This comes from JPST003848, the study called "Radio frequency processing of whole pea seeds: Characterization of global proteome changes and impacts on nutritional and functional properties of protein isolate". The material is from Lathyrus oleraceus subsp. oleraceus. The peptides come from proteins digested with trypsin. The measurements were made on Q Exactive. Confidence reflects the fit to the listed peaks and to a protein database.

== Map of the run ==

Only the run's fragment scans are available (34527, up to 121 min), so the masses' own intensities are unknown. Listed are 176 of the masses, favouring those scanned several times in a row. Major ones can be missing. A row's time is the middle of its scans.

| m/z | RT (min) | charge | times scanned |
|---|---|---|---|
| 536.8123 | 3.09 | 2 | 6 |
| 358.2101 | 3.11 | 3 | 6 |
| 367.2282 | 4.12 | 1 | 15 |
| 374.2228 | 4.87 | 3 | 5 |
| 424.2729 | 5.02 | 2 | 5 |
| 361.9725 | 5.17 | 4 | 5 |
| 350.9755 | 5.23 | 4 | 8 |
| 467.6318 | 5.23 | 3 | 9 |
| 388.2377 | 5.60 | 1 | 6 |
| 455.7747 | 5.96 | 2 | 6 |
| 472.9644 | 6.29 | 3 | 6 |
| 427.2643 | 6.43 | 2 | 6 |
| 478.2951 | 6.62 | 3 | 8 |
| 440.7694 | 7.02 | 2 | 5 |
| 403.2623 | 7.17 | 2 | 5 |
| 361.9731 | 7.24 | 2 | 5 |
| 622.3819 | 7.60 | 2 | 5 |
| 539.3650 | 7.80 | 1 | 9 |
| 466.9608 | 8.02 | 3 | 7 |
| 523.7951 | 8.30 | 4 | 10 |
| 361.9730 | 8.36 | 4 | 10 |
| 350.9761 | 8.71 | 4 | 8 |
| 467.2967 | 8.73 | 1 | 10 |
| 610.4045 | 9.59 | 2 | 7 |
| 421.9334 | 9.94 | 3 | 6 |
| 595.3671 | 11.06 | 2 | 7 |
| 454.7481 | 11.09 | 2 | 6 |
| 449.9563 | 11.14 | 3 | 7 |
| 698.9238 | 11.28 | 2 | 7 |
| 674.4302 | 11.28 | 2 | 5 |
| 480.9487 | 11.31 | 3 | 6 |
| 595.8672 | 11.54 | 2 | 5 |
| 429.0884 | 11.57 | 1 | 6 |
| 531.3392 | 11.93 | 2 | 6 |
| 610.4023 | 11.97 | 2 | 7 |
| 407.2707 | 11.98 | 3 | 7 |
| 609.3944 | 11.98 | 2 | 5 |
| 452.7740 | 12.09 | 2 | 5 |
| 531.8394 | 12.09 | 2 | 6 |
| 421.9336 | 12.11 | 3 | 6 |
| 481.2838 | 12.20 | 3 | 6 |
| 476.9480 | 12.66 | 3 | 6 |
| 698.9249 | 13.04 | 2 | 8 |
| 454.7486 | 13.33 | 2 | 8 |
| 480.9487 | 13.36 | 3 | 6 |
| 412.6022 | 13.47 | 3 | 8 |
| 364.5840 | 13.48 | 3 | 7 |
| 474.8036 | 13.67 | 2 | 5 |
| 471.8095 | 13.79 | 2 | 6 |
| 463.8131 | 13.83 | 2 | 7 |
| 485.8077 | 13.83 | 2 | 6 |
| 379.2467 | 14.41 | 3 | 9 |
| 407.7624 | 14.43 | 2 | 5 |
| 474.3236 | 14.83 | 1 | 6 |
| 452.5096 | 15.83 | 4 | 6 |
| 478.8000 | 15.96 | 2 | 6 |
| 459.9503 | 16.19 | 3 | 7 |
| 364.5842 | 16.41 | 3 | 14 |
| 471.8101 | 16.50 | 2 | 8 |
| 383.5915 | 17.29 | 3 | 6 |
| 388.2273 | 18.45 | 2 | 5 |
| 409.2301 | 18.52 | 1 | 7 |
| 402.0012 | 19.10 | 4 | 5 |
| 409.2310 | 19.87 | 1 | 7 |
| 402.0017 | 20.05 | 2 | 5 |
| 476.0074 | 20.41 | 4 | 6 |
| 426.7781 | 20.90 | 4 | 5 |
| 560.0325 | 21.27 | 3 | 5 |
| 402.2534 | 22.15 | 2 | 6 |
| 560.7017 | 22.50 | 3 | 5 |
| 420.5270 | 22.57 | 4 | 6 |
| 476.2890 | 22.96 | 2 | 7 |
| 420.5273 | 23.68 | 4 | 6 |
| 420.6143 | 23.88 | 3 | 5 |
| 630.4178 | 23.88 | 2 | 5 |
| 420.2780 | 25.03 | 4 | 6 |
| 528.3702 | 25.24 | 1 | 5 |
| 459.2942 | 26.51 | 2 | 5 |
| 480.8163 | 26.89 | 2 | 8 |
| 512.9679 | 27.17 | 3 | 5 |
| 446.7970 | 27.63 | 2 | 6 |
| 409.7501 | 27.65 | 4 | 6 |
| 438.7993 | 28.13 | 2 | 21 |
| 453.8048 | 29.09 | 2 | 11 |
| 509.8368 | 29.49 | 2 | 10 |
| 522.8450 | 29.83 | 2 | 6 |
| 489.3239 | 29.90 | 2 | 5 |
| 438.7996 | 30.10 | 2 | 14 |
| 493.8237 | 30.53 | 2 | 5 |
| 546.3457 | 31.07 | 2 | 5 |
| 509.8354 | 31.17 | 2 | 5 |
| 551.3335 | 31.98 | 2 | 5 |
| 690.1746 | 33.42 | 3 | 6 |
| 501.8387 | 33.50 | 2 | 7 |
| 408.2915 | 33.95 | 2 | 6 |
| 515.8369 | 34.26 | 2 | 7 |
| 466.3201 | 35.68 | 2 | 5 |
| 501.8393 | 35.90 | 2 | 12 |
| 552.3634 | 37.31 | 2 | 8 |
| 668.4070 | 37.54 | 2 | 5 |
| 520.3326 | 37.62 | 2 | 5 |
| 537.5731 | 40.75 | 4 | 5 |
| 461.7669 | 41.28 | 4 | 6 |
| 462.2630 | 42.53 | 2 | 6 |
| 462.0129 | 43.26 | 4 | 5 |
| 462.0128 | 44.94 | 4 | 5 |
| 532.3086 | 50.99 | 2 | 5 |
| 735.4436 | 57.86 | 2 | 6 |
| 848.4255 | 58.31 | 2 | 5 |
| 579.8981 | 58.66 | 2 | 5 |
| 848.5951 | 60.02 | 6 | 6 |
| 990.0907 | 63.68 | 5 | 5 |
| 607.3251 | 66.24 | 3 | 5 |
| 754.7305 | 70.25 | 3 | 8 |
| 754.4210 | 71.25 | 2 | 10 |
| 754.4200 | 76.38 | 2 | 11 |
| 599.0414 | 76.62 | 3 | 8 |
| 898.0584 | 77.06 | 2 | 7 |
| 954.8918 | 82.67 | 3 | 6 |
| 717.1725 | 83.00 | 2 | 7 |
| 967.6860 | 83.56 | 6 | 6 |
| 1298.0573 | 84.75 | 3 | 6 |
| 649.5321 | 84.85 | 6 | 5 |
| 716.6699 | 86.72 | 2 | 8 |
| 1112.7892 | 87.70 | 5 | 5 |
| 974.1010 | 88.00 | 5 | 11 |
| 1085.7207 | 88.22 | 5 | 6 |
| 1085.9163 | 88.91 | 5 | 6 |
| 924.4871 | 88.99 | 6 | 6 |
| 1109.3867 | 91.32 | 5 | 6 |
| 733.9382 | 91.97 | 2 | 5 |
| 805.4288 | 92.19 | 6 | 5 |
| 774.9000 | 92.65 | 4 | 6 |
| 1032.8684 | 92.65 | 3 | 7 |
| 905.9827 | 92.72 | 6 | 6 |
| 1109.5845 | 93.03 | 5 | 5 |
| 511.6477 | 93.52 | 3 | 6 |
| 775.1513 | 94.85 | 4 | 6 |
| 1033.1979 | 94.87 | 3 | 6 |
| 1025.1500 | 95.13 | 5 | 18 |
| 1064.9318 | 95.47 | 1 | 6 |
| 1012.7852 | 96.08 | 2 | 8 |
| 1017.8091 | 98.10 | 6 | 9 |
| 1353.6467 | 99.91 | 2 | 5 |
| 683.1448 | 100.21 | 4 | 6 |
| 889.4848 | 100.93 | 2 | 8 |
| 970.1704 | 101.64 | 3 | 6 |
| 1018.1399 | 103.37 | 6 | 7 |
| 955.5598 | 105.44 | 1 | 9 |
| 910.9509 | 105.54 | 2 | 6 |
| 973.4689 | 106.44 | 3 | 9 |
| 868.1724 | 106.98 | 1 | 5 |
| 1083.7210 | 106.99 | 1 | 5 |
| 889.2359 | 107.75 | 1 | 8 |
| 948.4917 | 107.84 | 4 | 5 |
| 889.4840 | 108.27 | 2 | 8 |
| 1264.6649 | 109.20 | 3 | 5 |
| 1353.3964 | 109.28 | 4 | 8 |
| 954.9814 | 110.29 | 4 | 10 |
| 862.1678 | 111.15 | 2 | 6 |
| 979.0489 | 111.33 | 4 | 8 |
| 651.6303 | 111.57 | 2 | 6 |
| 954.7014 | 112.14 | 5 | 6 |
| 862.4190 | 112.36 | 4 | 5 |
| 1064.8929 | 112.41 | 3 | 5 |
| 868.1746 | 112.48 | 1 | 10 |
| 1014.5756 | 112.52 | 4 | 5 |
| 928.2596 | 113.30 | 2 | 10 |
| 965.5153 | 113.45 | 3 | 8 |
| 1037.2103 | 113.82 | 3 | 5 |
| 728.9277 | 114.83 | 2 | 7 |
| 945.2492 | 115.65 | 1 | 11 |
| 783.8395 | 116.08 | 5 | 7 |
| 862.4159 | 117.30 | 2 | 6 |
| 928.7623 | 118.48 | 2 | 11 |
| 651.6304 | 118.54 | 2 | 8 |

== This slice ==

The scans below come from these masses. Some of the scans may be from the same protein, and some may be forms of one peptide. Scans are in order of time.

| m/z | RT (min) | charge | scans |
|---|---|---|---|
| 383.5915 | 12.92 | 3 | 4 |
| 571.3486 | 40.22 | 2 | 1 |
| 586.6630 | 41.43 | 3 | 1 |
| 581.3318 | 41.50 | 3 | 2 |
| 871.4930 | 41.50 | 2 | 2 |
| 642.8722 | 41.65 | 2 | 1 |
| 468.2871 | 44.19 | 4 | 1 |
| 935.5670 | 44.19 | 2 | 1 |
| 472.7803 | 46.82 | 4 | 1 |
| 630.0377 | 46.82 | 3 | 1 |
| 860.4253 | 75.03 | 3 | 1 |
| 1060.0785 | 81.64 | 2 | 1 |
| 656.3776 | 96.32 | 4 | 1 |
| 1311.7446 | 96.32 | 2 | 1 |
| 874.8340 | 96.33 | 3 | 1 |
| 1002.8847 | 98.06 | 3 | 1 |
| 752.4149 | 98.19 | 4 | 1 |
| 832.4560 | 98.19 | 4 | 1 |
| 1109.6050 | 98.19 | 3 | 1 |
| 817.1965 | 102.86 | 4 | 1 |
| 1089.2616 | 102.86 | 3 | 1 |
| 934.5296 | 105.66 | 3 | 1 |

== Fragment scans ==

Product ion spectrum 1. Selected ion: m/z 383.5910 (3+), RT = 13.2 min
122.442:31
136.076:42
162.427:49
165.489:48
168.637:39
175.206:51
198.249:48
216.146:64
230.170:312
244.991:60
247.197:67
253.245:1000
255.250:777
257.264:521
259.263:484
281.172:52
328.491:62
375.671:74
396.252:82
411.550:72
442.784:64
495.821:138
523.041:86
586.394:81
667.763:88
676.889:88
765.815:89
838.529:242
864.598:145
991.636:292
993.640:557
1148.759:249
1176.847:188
Matched peaks: no ion series assigned
Rank 1: unidentified

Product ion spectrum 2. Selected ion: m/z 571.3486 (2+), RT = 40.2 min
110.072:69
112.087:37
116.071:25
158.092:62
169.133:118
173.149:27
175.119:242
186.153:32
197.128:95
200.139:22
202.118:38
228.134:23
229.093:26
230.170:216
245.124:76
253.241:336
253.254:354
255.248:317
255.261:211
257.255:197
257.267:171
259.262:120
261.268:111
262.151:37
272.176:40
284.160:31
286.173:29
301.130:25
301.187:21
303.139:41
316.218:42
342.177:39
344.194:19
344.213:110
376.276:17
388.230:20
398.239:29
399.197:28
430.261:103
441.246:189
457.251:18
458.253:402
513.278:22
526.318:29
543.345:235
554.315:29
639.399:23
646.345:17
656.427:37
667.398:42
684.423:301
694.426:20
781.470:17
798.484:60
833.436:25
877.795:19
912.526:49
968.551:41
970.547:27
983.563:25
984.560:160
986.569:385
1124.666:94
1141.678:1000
Matched peaks:
112.087 imm(R-NH3)
158.092 y1-NH3+
175.119 y1+
230.170 whole tag
245.124 y2-NH3+
262.151 y2+
284.160 PVS internal
316.218 a1+
344.194 y3-NH3+
344.213 b1+
430.261 a2+
441.246 y4-NH3+
458.253 b2+
543.345 a3+
554.315 b3-NH3+
656.427 a4+
667.398 b4-NH3+
684.423 b4+
781.470 b5+
798.484 y7+
Rank 1: [TMT6plex]-NNIIPVSR
Chance of being right: 0.85
Also possible: none in contention

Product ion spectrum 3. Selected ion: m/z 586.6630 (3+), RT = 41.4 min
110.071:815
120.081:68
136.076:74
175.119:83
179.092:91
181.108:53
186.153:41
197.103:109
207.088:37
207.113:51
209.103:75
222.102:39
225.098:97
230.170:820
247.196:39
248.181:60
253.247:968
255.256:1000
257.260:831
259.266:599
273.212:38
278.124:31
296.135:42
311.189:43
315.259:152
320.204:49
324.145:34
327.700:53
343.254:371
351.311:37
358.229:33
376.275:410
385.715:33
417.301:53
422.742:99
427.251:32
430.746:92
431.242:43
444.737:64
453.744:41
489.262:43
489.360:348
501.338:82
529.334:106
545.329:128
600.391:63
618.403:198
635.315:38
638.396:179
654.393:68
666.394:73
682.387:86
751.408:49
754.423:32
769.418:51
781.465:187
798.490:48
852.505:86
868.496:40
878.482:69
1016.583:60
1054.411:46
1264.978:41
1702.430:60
Matched peaks:
110.071 imm(H)
136.076 imm(Y)
230.170 whole tag
278.124 SHA-H2O internal
296.135 SHA internal
315.259 a1+
343.254 b1+
376.275 y1+
444.737 b5-H2O++
453.744 b5++
489.262 b6++
489.360 y2+
545.329 b2+
600.391 y3-H2O+
618.403 y3+
635.315 b8++
654.393 a3+
682.387 b3+
751.408 b4-H2O+
769.418 b4+
781.465 y4+
852.505 y5+
Rank 1: [TMT6plex]-LW[Oxidation]HSHAYEIK[TMT6plex]
Chance of being right: 0.65
Also possible: [TMT6plex]-LWH[Oxidation]SHAYEIK[TMT6plex] (prob. 0.10)
Same sequence; the site is what is uncertain.

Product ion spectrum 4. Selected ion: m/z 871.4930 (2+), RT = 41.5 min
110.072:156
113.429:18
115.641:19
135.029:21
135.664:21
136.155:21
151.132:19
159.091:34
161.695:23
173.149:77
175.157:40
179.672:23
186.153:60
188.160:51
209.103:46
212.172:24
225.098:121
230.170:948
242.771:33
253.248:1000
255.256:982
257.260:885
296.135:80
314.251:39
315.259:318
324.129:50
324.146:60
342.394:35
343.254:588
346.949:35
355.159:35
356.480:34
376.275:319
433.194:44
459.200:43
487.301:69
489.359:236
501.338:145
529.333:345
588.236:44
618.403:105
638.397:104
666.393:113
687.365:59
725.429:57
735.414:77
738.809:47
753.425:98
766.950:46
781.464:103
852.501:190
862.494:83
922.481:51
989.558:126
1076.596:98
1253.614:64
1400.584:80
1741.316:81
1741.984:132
Matched peaks:
110.072 imm(H)
159.091 imm(W)
230.170 whole tag
296.135 SHA internal
315.259 a1+
343.254 b1+
376.275 y1+
433.194 HSHA internal
459.200 SHAY internal
489.359 y2+
501.338 a2+
529.333 b2+
618.403 y3+
638.397 a3+
666.393 b3+
725.429 a4+
735.414 b4-H2O+
753.425 b4+
781.464 y4+
852.501 y5+
862.494 p-H2O++
989.558 y6+
1076.596 y7+
1253.614 b8+
1741.984 p+
Rank 1: [TMT6plex]-LWHSHAYEIK[TMT6plex]
Chance of being right: 0.99
Also possible: none in contention

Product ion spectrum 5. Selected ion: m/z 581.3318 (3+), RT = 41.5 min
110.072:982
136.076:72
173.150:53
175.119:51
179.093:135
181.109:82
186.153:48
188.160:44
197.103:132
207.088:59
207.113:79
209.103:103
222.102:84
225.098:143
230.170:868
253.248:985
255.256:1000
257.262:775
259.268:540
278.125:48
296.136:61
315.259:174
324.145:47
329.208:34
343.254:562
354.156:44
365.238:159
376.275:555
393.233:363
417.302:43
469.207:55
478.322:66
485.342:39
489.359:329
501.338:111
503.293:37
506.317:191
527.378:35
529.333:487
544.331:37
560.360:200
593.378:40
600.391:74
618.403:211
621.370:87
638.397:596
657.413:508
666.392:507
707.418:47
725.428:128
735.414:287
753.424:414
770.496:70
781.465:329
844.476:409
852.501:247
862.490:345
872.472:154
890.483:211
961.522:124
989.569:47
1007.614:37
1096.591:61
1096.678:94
Same neutral mass as scan 4, in a different charge state and at about the same time. The peaks in common include that scan's b3+, b4+, y1+, y2+, y3+, y4+, y5+ and y6+.
Matched peaks:
110.072 imm(H)
136.076 imm(Y)
181.109 HA-CO internal
197.103 HS-CO internal
207.088 HS-H2O internal
209.103 HA internal
225.098 HS internal
230.170 whole tag
278.125 SHA-H2O internal
296.136 SHA internal
315.259 a1+
324.145 WH internal
343.254 b1+
376.275 y1+
489.359 y2+
501.338 a2+
529.333 b2+
600.391 y3-H2O+
618.403 y3+
638.397 a3+
666.392 b3+
725.428 a4+
735.414 b4-H2O+
753.424 b4+
781.465 y4+
852.501 y5+
862.490 a5+
872.472 b5-H2O+
890.483 b5+
961.522 b6+
989.569 y6+
Rank 1: [TMT6plex]-LWHSHAYEIK[TMT6plex]
Chance of being right: 0.99
Also possible: none in contention

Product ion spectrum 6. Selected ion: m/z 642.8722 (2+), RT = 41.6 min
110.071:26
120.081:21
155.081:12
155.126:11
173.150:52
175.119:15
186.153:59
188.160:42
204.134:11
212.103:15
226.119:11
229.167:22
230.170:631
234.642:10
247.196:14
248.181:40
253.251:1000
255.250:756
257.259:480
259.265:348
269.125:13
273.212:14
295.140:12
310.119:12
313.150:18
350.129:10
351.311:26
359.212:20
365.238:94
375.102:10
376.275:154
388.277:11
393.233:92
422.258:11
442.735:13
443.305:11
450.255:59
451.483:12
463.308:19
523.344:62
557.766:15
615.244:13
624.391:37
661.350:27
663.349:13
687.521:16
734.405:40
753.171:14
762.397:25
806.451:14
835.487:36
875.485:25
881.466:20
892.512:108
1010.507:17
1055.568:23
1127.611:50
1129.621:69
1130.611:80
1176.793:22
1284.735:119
Matched peaks:
120.081 imm(F)
230.170 whole tag
365.238 a1+
376.275 y1+
393.233 b1+
422.258 a2+
450.255 b2+
523.344 y2+
624.391 y3+
661.350 b4+
734.405 a5+
762.397 b5+
835.487 y5+
875.485 y6-NH3+
892.512 y6+
1284.735 p+
Rank 1: [TMT6plex]-YGPNTFK[TMT6plex]
Chance of being right: 0.90
Also possible: none in contention

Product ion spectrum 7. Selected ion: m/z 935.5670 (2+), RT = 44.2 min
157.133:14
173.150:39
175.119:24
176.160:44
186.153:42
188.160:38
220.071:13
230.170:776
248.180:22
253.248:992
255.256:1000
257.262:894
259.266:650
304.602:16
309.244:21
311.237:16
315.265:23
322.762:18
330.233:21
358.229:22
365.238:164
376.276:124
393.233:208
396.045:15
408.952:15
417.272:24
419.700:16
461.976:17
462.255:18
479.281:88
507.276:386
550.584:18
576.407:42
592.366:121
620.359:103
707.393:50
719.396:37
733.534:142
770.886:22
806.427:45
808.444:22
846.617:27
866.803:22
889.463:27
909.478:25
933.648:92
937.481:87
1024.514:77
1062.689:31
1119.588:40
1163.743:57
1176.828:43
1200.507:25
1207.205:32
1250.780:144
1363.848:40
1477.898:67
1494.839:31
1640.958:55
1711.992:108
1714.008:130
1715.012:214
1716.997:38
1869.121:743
Matched peaks:
230.170 whole tag
365.238 a1+
376.276 y1+
393.233 b1+
479.281 a2+
507.276 b2+
592.366 a3+
620.359 b3+
707.393 b4+
733.534 y2+
808.444 b5+
846.617 y3+
933.648 y4+
937.481 b6+
1024.514 b7+
1062.689 y5+
1119.588 b8-H2O+
1163.743 y6+
1250.780 y7+
1363.848 y8+
1477.898 y9+
Rank 1: [TMT6plex]-YNISTESIK[TMT6plex]K[TMT6plex]
Chance of being right: 0.99
Also possible: none in contention

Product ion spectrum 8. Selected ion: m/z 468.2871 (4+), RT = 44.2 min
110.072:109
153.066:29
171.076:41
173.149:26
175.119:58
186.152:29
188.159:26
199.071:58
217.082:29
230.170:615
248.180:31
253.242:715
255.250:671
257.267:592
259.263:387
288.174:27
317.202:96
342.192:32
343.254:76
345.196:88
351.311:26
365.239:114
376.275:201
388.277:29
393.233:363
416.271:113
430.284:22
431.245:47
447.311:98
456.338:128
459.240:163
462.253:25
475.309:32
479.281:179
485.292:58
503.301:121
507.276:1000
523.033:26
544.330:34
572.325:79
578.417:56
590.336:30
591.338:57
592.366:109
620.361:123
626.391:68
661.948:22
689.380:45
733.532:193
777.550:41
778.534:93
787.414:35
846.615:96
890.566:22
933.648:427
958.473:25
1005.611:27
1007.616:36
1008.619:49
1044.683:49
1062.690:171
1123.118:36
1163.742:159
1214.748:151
Same neutral mass as scan 7, in a different charge state and at about the same time. Recurring here: scan 7's b2+, b3+, y1+, y2+, y3+, y4+, y5+ and y6+.
Matched peaks:
230.170 whole tag
365.239 a1+
376.275 y1+
393.233 b1+
479.281 a2+
507.276 b2+
592.366 a3+
620.361 b3+
689.380 b4-H2O+
733.532 y2+
846.615 y3+
933.648 y4+
1044.683 y5-H2O+
1062.690 y5+
1163.742 y6+
Rank 1: [TMT6plex]-YNISTESIK[TMT6plex]K[TMT6plex]
Chance of being right: 0.99
Also possible: none in contention

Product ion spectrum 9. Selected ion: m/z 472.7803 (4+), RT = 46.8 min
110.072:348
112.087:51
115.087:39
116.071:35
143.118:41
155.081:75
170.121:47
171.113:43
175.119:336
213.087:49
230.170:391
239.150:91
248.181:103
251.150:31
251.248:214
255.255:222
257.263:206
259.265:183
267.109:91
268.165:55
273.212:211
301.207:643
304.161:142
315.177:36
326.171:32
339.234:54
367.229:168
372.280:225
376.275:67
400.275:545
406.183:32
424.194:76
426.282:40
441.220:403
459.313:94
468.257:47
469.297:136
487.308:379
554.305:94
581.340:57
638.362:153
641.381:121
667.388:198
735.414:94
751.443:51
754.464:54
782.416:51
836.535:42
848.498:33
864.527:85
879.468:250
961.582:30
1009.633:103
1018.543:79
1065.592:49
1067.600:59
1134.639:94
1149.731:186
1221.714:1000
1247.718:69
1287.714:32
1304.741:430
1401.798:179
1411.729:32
Matched peaks:
110.072 imm(H)
112.087 imm(R-NH3)
143.118 GL-CO internal
155.081 PG internal
171.113 GL internal
175.119 y1+
213.087 PD internal
230.170 whole tag
251.150 LH internal
267.109 HE internal
268.165 PGL internal
273.212 a1+
301.207 b1+
304.161 y2+
326.171 PDL internal
372.280 a2+
400.275 b2+
424.194 y3-NH3+
426.282 GLVR internal
441.220 y3+
459.313 a3+
468.257 VRPD internal
469.297 b3-H2O+
487.308 b3+
554.305 y4+
641.381 b5+
667.388 y5+
754.464 b6+
782.416 y6+
848.498 b14-H2O++
879.468 y7+
1009.633 b8+
1018.543 y8-NH3+
1134.639 y9+
1221.714 b10+
1247.718 y10+
1287.714 y11-NH3+
1304.741 y11+
1401.798 y12+
Rank 1: [TMT6plex]-AVSPGLVRPDLLHER
Chance of being right: 0.99
Also possible: none in contention

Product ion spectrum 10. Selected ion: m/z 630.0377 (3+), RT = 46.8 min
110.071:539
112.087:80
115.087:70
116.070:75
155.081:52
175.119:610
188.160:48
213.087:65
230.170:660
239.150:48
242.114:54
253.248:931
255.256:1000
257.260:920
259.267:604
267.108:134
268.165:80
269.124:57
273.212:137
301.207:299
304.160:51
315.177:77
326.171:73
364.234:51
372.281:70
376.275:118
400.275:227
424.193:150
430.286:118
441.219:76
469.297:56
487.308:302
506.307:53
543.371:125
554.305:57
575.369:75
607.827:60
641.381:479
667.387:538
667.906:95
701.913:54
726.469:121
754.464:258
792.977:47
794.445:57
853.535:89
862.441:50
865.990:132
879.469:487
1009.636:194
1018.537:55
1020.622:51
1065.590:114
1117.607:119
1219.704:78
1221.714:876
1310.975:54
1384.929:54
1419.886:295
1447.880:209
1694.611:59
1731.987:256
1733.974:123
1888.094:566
The same neutral mass as scan 9, in a different charge state and at about the same time. Shared peaks include scan 9's b8+, b10+, y1+, y2+, y3+, y4+, y5+ and y7+.
Matched peaks:
110.071 imm(H)
112.087 imm(R-NH3)
155.081 PG internal
175.119 y1+
213.087 PD internal
230.170 whole tag
242.114 SPG internal
267.108 HE internal
268.165 PGL internal
273.212 a1+
301.207 b1+
304.160 y2+
326.171 PDL internal
364.234 LLH internal
372.281 a2+
400.275 b2+
424.193 y3-NH3+
441.219 y3+
469.297 b3-H2O+
487.308 b3+
554.305 y4+
641.381 b5+
667.387 y5+
667.906 b11++
726.469 a6+
754.464 b6+
792.977 b13++
794.445 y14++
853.535 b7+
862.441 y7-NH3+
879.469 y7+
1009.636 b8+
1018.537 y8-NH3+
1117.607 y9-NH3+
1221.714 b10+
1419.886 a12+
1447.880 b12+
1888.094 p+
Rank 1: [TMT6plex]-AVSPGLVRPDLLHER
Chance of being right: 0.99
Also possible: none in contention

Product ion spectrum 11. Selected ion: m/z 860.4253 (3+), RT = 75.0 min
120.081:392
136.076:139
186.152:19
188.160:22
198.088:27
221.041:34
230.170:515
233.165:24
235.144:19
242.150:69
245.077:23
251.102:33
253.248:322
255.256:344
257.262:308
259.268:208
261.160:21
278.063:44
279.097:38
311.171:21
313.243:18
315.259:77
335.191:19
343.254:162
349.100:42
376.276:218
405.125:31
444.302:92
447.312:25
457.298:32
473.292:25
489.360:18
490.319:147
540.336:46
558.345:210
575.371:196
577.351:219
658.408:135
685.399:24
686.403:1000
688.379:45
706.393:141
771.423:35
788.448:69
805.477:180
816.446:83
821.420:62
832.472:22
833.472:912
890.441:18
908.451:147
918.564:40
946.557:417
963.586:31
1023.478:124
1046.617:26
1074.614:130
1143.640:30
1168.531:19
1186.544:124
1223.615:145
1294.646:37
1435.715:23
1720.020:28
Matched peaks:
120.081 imm(F)
136.076 imm(Y)
221.041 C[+45.9877]A internal
230.170 whole tag
233.165 FL-CO internal
242.150 LQ internal
245.077 DE internal
251.102 YD-CO internal
261.160 FL internal
278.063 QC[+45.9877] internal
279.097 YD internal
315.259 a1+
343.254 b1+
349.100 QC[+45.9877]A internal
376.276 y1+
444.302 b2+
473.292 y2-NH3+
490.319 y2+
540.336 b3-H2O+
558.345 b3+
577.351 y3+
658.408 a4+
686.403 b4+
688.379 y4-H2O+
706.393 y4+
805.477 a5+
816.446 b5-NH3+
821.420 y5+
833.472 b5+
890.441 y6-H2O+
908.451 y6+
918.564 a6+
946.557 b6+
1023.478 y7+
1046.617 a7+
1074.614 b7+
1168.531 y8-H2O+
1186.544 y8+
1223.615 b8+
1294.646 b9+
Rank 1: [+229.1629]-LTNQFLQC[+45.9877]AVYDSDESNK[+229.1629]
Chance of being right: 0.90
Also possible: none in contention

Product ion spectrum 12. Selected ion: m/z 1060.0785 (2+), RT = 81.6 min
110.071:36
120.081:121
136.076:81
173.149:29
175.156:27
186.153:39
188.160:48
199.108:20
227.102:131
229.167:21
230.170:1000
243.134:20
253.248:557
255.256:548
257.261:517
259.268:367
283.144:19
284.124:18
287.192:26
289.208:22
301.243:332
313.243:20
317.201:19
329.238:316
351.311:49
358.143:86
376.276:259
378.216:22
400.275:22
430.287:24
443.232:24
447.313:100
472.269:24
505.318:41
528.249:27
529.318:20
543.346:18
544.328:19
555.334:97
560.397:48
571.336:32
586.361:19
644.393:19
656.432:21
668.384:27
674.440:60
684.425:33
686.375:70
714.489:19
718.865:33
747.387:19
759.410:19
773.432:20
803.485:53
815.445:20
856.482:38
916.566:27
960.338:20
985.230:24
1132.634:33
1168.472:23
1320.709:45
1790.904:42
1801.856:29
Matched peaks:
230.170 whole tag
301.243 a1+
329.238 b1+
358.143 PEM internal
376.276 y1+
430.287 y2-NH3+
447.313 y2+
528.249 PEMIG internal
555.334 b3+
560.397 y3+
656.432 y4-H2O+
674.440 y4+
686.375 b4+
803.485 y5+
856.482 b6+
916.566 y6+
1132.634 y8+
1320.709 y10+
Rank 1: [TMT6plex]-VPEMIGMSELENLAK[TMT6plex]
Chance of being right: 0.99
Also possible: none in contention

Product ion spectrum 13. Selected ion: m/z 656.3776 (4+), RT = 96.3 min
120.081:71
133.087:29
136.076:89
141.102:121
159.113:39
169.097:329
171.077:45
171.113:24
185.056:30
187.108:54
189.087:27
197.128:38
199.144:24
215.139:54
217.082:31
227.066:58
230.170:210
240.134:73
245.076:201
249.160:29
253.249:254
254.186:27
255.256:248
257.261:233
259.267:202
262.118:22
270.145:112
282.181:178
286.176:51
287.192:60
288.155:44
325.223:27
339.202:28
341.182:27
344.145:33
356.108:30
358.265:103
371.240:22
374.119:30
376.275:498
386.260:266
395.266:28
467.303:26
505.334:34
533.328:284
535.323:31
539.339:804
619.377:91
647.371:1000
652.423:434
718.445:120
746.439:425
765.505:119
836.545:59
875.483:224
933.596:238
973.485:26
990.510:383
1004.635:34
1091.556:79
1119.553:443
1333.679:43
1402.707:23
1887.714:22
Matched peaks:
120.081 imm(F)
136.076 imm(Y)
141.102 AP-CO internal
159.113 SV-CO internal
169.097 AP internal
171.077 TS-H2O internal
171.113 VA internal
187.108 SV internal
189.087 TS internal
197.128 IT-H2O internal
199.144 VV internal
215.139 IT internal
217.082 ED-CO internal
227.066 ED-H2O internal
230.170 whole tag
240.134 APA internal
245.076 ED internal
262.118 FN internal
270.145 TSV-H2O internal
282.181 PAI internal
286.176 SVV internal
287.192 b1+
288.155 TSV internal
339.202 VAPA internal
344.145 VED internal
356.108 EDE-H2O internal
358.265 a2+
374.119 EDE internal
376.275 y1+
386.260 b2+
395.266 PAIL internal
467.303 y6++
505.334 a3+
533.328 b3+
539.339 y2+
619.377 a4+
647.371 b4+
652.423 y3+
718.445 a5+
746.439 b5+
765.505 y4+
836.545 y5+
875.483 b6+
933.596 y6+
973.485 b7-NH3+
990.510 b7+
1004.635 y7+
1091.556 a8+
1119.553 b8+
1333.679 b10+
1402.707 b11-H2O+
Rank 1: [TMT6plex]-GVFNVEDEITSVVAPAILYK[TMT6plex]
Chance of being right: 0.99
Also possible: none in contention

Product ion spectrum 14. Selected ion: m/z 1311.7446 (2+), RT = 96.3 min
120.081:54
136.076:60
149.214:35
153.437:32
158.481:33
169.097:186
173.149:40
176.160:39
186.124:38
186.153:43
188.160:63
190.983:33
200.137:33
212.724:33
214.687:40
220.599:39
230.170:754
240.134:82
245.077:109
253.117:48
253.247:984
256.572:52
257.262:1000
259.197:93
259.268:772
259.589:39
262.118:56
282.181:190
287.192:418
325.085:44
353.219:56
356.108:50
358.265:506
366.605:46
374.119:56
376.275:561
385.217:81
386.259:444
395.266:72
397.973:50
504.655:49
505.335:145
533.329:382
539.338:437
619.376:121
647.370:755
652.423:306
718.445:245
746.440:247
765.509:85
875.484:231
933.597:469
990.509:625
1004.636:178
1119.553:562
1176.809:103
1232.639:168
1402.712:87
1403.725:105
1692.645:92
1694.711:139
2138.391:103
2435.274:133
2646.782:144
The same neutral mass as scan 13, in a different charge state and at about the same time. The peaks in common include scan 13's b7+, b8+, y1+, y2+, y3+, y4+, y6+ and y7+.
Matched peaks:
120.081 imm(F)
136.076 imm(Y)
169.097 AP internal
230.170 whole tag
240.134 APA internal
245.077 ED internal
259.197 a1+
262.118 FN internal
282.181 PAI internal
287.192 b1+
353.219 APAI internal
356.108 EDE-H2O internal
358.265 a2+
374.119 EDE internal
376.275 y1+
386.259 b2+
395.266 PAIL internal
505.335 a3+
533.329 b3+
539.338 y2+
619.376 a4+
647.370 b4+
652.423 y3+
718.445 a5+
746.440 b5+
765.509 y4+
875.484 b6+
933.597 y6+
990.509 b7+
1004.636 y7+
1119.553 b8+
1232.639 b9+
1402.712 b11-H2O+
1403.725 b11-H2O+ M+1
Rank 1: [TMT6plex]-GVFNVEDEITSVVAPAILYK[TMT6plex]
Chance of being right: 0.99
Also possible: none in contention

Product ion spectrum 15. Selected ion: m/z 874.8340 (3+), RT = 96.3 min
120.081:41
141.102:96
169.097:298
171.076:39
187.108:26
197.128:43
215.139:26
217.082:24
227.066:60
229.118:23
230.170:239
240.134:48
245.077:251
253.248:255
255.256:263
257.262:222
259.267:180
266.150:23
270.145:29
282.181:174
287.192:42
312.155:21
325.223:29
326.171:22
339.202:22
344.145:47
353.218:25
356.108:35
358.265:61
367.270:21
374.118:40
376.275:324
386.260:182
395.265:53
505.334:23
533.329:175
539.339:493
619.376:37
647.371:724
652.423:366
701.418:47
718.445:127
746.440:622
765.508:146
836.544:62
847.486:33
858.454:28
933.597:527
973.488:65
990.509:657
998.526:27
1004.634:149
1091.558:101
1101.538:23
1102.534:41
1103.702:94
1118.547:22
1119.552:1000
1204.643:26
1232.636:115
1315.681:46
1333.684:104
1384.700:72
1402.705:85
Same neutral mass as scan 13, in a different charge state and at about the same time. Shared peaks include scan 13's b10+, y1+, y2+, y3+, y4+, y5+, y6+ and y7+.
Matched peaks:
120.081 imm(F)
141.102 AP-CO internal
169.097 AP internal
187.108 SV internal
197.128 IT-H2O internal
215.139 IT internal
217.082 ED-CO internal
227.066 ED-H2O internal
229.118 VE internal
230.170 whole tag
240.134 APA internal
245.077 ED internal
282.181 PAI internal
287.192 b1+
339.202 VAPA internal
344.145 VED internal
353.218 APAI internal
356.108 EDE-H2O internal
358.265 a2+
374.118 EDE internal
376.275 y1+
386.260 b2+
395.265 PAIL internal
505.334 a3+
533.329 b3+
539.339 y2+
619.376 a4+
647.371 b4+
652.423 y3+
718.445 a5+
746.440 b5+
765.508 y4+
836.544 y5+
858.454 b6-NH3+
933.597 y6+
973.488 b7-NH3+
990.509 b7+
1004.634 y7+
1091.558 a8+
1101.538 b8-H2O+
1102.534 b8-NH3+
1103.702 y8+
1119.552 b8+
1204.643 a9+
1232.636 b9+
1315.681 b10-H2O+
1333.684 b10+
1402.705 b11-H2O+
Rank 1: [TMT6plex]-GVFNVEDEITSVVAPAILYK[TMT6plex]
Chance of being right: 0.99
Also possible: none in contention

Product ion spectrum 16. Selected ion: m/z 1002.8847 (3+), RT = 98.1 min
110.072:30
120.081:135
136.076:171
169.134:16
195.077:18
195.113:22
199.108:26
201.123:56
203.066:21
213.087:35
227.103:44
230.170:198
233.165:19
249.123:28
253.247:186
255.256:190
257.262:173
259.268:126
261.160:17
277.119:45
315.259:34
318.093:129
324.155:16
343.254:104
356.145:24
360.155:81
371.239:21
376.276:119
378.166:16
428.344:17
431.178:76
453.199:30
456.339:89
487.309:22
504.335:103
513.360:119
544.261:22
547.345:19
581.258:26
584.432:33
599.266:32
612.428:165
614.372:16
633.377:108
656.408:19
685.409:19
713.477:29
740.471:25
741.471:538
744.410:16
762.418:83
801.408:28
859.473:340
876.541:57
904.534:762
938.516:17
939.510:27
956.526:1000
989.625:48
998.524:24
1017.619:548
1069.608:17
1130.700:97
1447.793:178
Matched peaks:
120.081 imm(F)
136.076 imm(Y)
195.113 PP internal
199.108 PE-CO internal
201.123 IS internal
203.066 SD internal
227.103 PE internal
230.170 whole tag
233.165 IF-CO internal
249.123 FE-CO internal
261.160 IF internal
277.119 FE internal
315.259 a1+
318.093 SDD internal
324.155 PPE internal
343.254 b1+
356.145 PEE internal
360.155 FET-H2O internal
376.276 y1+
378.166 FET internal
428.344 a2+
431.178 ISDD internal
453.199 PPEE internal
456.339 b2+
487.309 y2-NH3+
504.335 y2+
513.360 b3+
581.258 PPEEQ internal
584.432 a4+
612.428 b4+
633.377 y3+
713.477 a5+
741.471 b5+
744.410 y4-H2O+
762.418 y4+
859.473 y5+
876.541 a6+
904.534 b6+
938.516 y6-H2O+
956.526 y6+
989.625 a7+
1017.619 b7+
1069.608 y7+
1130.700 b8+
1447.793 b11+
Rank 1: [TMT6plex]-LIGVEYIISDDIFETLPPEEQK[TMT6plex]
Chance of being right: 0.99
Also possible: none in contention

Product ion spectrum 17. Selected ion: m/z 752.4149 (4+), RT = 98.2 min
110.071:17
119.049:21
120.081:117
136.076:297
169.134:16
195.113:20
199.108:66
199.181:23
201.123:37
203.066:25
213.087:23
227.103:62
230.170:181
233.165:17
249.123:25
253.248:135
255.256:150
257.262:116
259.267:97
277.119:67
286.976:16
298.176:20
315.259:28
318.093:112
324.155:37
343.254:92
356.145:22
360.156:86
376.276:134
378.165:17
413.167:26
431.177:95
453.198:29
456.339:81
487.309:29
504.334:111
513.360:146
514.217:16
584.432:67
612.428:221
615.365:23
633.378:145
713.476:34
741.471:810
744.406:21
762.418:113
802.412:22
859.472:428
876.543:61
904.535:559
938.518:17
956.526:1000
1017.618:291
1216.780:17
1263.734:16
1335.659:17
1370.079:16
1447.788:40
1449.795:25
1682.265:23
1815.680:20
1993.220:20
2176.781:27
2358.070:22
Same neutral mass as scan 16, at another charge and at about the same time. Shared peaks include that scan's b7+, b11+, y1+, y2+, y3+, y4+, y5+ and y6+.
Matched peaks:
120.081 imm(F)
136.076 imm(Y)
195.113 PP internal
199.108 PE-CO internal
201.123 IS internal
203.066 SD internal
227.103 PE internal
230.170 whole tag
249.123 FE-CO internal
277.119 FE internal
315.259 a1+
318.093 SDD internal
324.155 PPE internal
343.254 b1+
356.145 PEE internal
360.156 FET-H2O internal
376.276 y1+
378.165 FET internal
431.177 ISDD internal
453.198 PPEE internal
456.339 b2+
487.309 y2-NH3+
504.334 y2+
513.360 b3+
584.432 a4+
612.428 b4+
615.365 y3-H2O+
633.378 y3+
713.476 a5+
741.471 b5+
744.406 y4-H2O+
762.418 y4+
859.472 y5+
876.543 a6+
904.535 b6+
938.518 y6-H2O+
956.526 y6+
1017.618 b7+
1447.788 b11+
Rank 1: [TMT6plex]-LIGVEYIISDDIFETLPPEEQK[TMT6plex]
Chance of being right: 0.99
Also possible: none in contention

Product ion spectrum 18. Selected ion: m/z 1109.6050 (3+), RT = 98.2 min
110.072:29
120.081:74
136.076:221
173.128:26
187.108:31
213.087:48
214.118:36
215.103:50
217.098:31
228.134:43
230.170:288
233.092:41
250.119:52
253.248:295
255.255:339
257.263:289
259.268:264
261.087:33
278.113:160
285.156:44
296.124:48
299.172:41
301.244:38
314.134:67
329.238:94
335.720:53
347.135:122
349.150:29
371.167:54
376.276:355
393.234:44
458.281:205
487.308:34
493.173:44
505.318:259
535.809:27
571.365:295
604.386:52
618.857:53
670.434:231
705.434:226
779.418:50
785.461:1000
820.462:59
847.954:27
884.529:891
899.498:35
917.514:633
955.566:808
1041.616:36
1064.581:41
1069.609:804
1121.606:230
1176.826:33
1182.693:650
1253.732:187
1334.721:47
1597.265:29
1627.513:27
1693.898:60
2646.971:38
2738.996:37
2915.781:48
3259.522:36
Matched peaks:
120.081 imm(F)
136.076 imm(Y)
187.108 VD-CO internal
213.087 PD internal
214.118 VGG internal
215.103 VD internal
228.134 NL internal
230.170 whole tag
250.119 YN-CO internal
278.113 YN internal
285.156 VAN internal
296.124 PDT-H2O internal
299.172 ANL internal
301.244 a1+
314.134 PDT internal
329.238 b1+
349.150 AYN internal
376.276 y1+
458.281 b2+
487.308 y2-H2O+
505.318 y2+
571.365 b3+
604.386 y3+
670.434 b4+
705.434 y4+
785.461 b5+
820.462 y5+
884.529 b6+
899.498 y6-H2O+
917.514 y6+
955.566 b7+
1041.616 a8+
1064.581 y7+
1069.609 b8+
1121.606 y8+
1182.693 b9+
1253.732 b10+
1334.721 y11+
1693.898 b13+
Rank 1: [TMT6plex]-VELVDVANLAYNYSIVGGVGFPDTVEK[TMT6plex]
Chance of being right: 0.99
Also possible: none in contention

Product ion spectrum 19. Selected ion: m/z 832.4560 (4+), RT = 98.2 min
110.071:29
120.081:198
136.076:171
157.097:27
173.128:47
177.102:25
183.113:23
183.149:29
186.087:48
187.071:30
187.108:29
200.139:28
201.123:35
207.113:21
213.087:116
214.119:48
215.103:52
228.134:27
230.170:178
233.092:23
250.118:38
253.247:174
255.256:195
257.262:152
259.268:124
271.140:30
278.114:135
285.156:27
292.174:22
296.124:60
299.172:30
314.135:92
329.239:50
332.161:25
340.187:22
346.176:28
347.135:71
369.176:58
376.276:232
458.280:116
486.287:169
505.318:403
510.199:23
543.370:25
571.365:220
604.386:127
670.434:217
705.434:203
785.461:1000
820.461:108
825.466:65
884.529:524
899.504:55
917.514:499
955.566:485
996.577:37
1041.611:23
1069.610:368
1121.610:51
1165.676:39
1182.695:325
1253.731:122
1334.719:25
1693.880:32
The same neutral mass as scan 18, at another charge and at about the same time. The peaks in common include scan 18's y1+, y2+, y3+, y4+, y5+, y6+, y8+ and y11+.
Matched peaks:
120.081 imm(F)
136.076 imm(Y)
157.097 VG internal
173.128 SI-CO internal
183.113 SI-H2O internal
186.087 AN internal
187.108 VD-CO internal
200.139 NL-CO internal
201.123 SI internal
213.087 PD internal
214.119 VGG internal
215.103 VD internal
228.134 NL internal
230.170 whole tag
250.118 YN-CO internal
271.140 GGVG internal
278.114 YN internal
285.156 VAN internal
296.124 PDT-H2O internal
299.172 ANL internal
314.135 PDT internal
329.239 b1+
376.276 y1+
458.280 b2+
505.318 y2+
543.370 a3+
571.365 b3+
604.386 y3+
670.434 b4+
705.434 y4+
785.461 b5+
820.461 y5+
884.529 b6+
899.504 y6-H2O+
917.514 y6+
955.566 b7+
1041.611 a8+
1069.610 b8+
1121.610 y8+
1165.676 b9-NH3+
1182.695 b9+
1253.731 b10+
1334.719 y11+
Rank 1: [TMT6plex]-VELVDVANLAYNYSIVGGVGFPDTVEK[TMT6plex]
Chance of being right: 0.99
Also possible: none in contention

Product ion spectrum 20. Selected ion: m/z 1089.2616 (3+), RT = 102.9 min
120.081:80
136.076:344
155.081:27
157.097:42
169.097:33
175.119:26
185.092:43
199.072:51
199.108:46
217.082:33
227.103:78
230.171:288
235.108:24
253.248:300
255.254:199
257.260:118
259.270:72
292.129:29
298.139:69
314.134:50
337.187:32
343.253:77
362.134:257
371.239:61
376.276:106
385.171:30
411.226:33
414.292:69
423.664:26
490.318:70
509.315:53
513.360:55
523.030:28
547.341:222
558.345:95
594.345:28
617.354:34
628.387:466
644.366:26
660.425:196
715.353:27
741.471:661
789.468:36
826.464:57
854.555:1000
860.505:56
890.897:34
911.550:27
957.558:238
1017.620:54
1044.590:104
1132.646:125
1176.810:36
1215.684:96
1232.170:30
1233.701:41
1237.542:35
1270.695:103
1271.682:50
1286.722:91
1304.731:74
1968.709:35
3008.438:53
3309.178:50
Matched peaks:
120.081 imm(F)
136.076 imm(Y)
157.097 SP-CO internal
169.097 PA internal
185.092 SP internal
199.072 DT-H2O internal
199.108 PE-CO internal
217.082 DT internal
227.103 PE internal
230.171 whole tag
235.108 FS internal
292.129 SGF internal
298.139 PAE internal
314.134 SPE internal
343.253 b1+
376.276 y1+
385.171 ESPA internal
411.226 PAEL internal
414.292 b2+
490.318 y2+
513.360 b3+
547.341 y3+
628.387 b4+
660.425 y4+
741.471 b5+
789.468 y5+
854.555 b6+
860.505 y6+
957.558 y7+
1017.620 b7+
1044.590 y8+
1132.646 b8+
1215.684 b9-H2O+
1233.701 b9+
1270.695 y10+
1286.722 b10-H2O+
1304.731 b10+
Rank 1: [TMT6plex]-IAVDLLYDTALISSGFSPESPAELGNK[TMT6plex]
Chance of being right: 0.99
Also possible: none in contention

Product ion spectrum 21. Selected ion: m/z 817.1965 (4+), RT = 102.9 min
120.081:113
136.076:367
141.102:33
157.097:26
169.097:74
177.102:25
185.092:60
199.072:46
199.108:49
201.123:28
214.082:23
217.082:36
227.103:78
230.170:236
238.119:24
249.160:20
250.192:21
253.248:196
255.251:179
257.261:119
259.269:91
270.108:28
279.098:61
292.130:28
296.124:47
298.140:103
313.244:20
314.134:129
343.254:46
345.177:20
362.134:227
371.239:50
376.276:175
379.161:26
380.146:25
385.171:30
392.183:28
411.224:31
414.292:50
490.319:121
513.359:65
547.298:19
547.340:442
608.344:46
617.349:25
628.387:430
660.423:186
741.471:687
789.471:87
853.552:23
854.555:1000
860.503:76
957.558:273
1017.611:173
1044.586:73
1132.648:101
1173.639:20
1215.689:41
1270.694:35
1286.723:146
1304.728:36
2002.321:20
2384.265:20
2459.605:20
Same neutral mass as scan 20, in a different charge state and at about the same time. The peaks in common include that scan's y2+, y3+, y4+, y5+, y6+, y7+, y8+ and y10+.
Matched peaks:
120.081 imm(F)
136.076 imm(Y)
141.102 PA-CO internal
157.097 SP-CO internal
169.097 PA internal
185.092 SP internal
199.072 DT-H2O internal
199.108 PE-CO internal
201.123 IS internal
217.082 DT internal
227.103 PE internal
230.170 whole tag
279.098 YD internal
292.130 SGF internal
296.124 SPE-H2O internal
298.140 PAE internal
314.134 SPE internal
343.254 b1+
345.177 ISSG internal
362.134 YDT-H2O internal
376.276 y1+
379.161 SSGF internal
380.146 YDT internal
385.171 ESPA internal
392.183 LYD internal
411.224 PAEL internal
414.292 b2+
490.319 y2+
513.359 b3+
547.340 y3+
628.387 b4+
660.423 y4+
741.471 b5+
789.471 y5+
854.555 b6+
860.503 y6+
957.558 y7+
1017.611 b7+
1044.586 y8+
1132.648 b8+
1173.639 y9+
1215.689 b9-H2O+
1270.694 y10+
1286.723 b10-H2O+
1304.728 b10+
Rank 1: [TMT6plex]-IAVDLLYDTALISSGFSPESPAELGNK[TMT6plex]
Chance of being right: 0.99
Also possible: none in contention

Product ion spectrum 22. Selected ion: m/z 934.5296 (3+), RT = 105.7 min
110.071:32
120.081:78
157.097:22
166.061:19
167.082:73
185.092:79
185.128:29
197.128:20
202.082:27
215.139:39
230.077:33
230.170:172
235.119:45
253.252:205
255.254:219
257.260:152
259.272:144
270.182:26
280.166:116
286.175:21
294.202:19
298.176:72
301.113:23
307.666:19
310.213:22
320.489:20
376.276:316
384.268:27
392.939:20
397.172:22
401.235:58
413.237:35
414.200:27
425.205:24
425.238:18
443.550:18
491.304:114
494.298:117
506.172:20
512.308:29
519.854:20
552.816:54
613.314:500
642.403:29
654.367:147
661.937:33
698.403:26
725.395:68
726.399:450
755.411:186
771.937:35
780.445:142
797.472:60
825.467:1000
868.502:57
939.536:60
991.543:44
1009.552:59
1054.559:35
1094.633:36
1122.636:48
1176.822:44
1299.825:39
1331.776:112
Matched peaks:
157.097 PS-CO internal
167.082 PS-H2O internal
185.092 PS internal
185.128 LA internal
197.128 VP internal
202.082 ND-CO internal
215.139 LT internal
230.077 ND internal
230.170 whole tag
280.166 PSL-H2O internal
286.175 TLA internal
298.176 PSL internal
301.113 NDA internal
310.213 IVP internal
376.276 y1+
401.235 b2+
414.200 AIND internal
425.238 PDIV internal
491.304 y2+
512.308 PSLLT internal
613.314 b4+
654.367 y3+
698.403 a5+
726.399 b5+
755.411 y4+
797.472 a6+
825.467 b6+
868.502 y5+
939.536 y6+
991.543 b8-H2O+
1009.552 b8+
1054.559 y7+
1122.636 b9+
Rank 1: [TMT6plex]-GNPDIVPSLLTLAINDALTYDK[TMT6plex]
Chance of being right: 0.99
Also possible: none in contention

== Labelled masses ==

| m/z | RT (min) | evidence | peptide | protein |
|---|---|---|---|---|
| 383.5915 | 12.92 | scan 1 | unknown | - |
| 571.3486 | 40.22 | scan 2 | [TMT6plex]-NNIIPVSR | beta-glucosidase (A0A9D5AD22) |
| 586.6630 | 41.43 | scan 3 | [TMT6plex]-LW[Oxidation]HSHAYEIK[TMT6plex] (uncertain) | Oil body-associated protein 2A (A0A9D5BQ22), if the peptide is right |
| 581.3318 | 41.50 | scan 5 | [TMT6plex]-LWHSHAYEIK[TMT6plex] | Oil body-associated protein 2A (A0A9D5BQ22) |
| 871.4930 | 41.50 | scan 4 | [TMT6plex]-LWHSHAYEIK[TMT6plex] | Oil body-associated protein 2A (A0A9D5BQ22) |
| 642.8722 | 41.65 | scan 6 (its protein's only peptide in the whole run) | [TMT6plex]-YGPNTFK[TMT6plex] | ABC transporter E member 2 (A0A9D5A1X5) (rests on one peptide) |
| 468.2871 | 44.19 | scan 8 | [TMT6plex]-YNISTESIK[TMT6plex]K[TMT6plex] | Oil body-associated protein 2A (A0A9D5BQ22) |
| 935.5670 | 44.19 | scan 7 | [TMT6plex]-YNISTESIK[TMT6plex]K[TMT6plex] | Oil body-associated protein 2A (A0A9D5BQ22) |
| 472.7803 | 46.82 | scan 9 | [TMT6plex]-AVSPGLVRPDLLHER | Oil body-associated protein 2A (A0A9D5BQ22) |
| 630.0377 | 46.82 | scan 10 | [TMT6plex]-AVSPGLVRPDLLHER | Oil body-associated protein 2A (A0A9D5BQ22) |
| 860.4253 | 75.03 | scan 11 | [+229.1629]-LTNQFLQC[+45.9877]AVYDSDESNK[+229.1629] | Oil body-associated protein 2A (A0A9D5BQ22) |
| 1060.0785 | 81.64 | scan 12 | [TMT6plex]-VPEMIGMSELENLAK[TMT6plex] | Oil body-associated protein 2A (A0A9D5BQ22) |
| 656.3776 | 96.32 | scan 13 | [TMT6plex]-GVFNVEDEITSVVAPAILYK[TMT6plex] | Disease resistance response protein Pi176 (P13239) (or a close relative) |
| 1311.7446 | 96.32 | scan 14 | [TMT6plex]-GVFNVEDEITSVVAPAILYK[TMT6plex] | Disease resistance response protein Pi176 (P13239) (or a close relative) |
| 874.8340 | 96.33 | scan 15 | [TMT6plex]-GVFNVEDEITSVVAPAILYK[TMT6plex] | Disease resistance response protein Pi176 (P13239) (or a close relative) |
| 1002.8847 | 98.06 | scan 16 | [TMT6plex]-LIGVEYIISDDIFETLPPEEQK[TMT6plex] | Oil body-associated protein 2A (A0A9D5BQ22) |
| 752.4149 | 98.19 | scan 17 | [TMT6plex]-LIGVEYIISDDIFETLPPEEQK[TMT6plex] | Oil body-associated protein 2A (A0A9D5BQ22) |
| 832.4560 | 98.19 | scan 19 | [TMT6plex]-VELVDVANLAYNYSIVGGVGFPDTVEK[TMT6plex] | Disease resistance response protein Pi176 (P13239) (or a close relative) |
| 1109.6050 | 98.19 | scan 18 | [TMT6plex]-VELVDVANLAYNYSIVGGVGFPDTVEK[TMT6plex] | Disease resistance response protein Pi176 (P13239) (or a close relative) |
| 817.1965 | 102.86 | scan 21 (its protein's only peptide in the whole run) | [TMT6plex]-IAVDLLYDTALISSGFSPESPAELGNK[TMT6plex] | Histidine kinase/HSP90-like ATPase domain-containing protein (A0A9D4YFN9) (rests on one peptide) |
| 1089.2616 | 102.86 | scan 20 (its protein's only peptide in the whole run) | [TMT6plex]-IAVDLLYDTALISSGFSPESPAELGNK[TMT6plex] | Histidine kinase/HSP90-like ATPase domain-containing protein (A0A9D4YFN9) (rests on one peptide) |
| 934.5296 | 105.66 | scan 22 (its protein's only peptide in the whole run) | [TMT6plex]-GNPDIVPSLLTLAINDALTYDK[TMT6plex] | Thylakoid lumenal 29 kDa protein (A0A9D4YA34) (rests on one peptide) |

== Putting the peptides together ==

- Scans 4, 5, 7, 8, 9, 10, 11, 12, 16 and 17: 6 peptides of Oil body-associated protein 2A (KIW84_015179, A0A9D5BQ22). These scans cover residues 74-91, 94-125, 134-148, 178-192 and 196-205 of its 246 residues. Scan 3 may belong here too.
- Scans 13, 14, 15, 18 and 19: 2 peptides of Disease resistance response protein Pi176 (P13239). These scans cover residues 2-21 and 71-97 of its 159 residues. Each could also come from a close relative.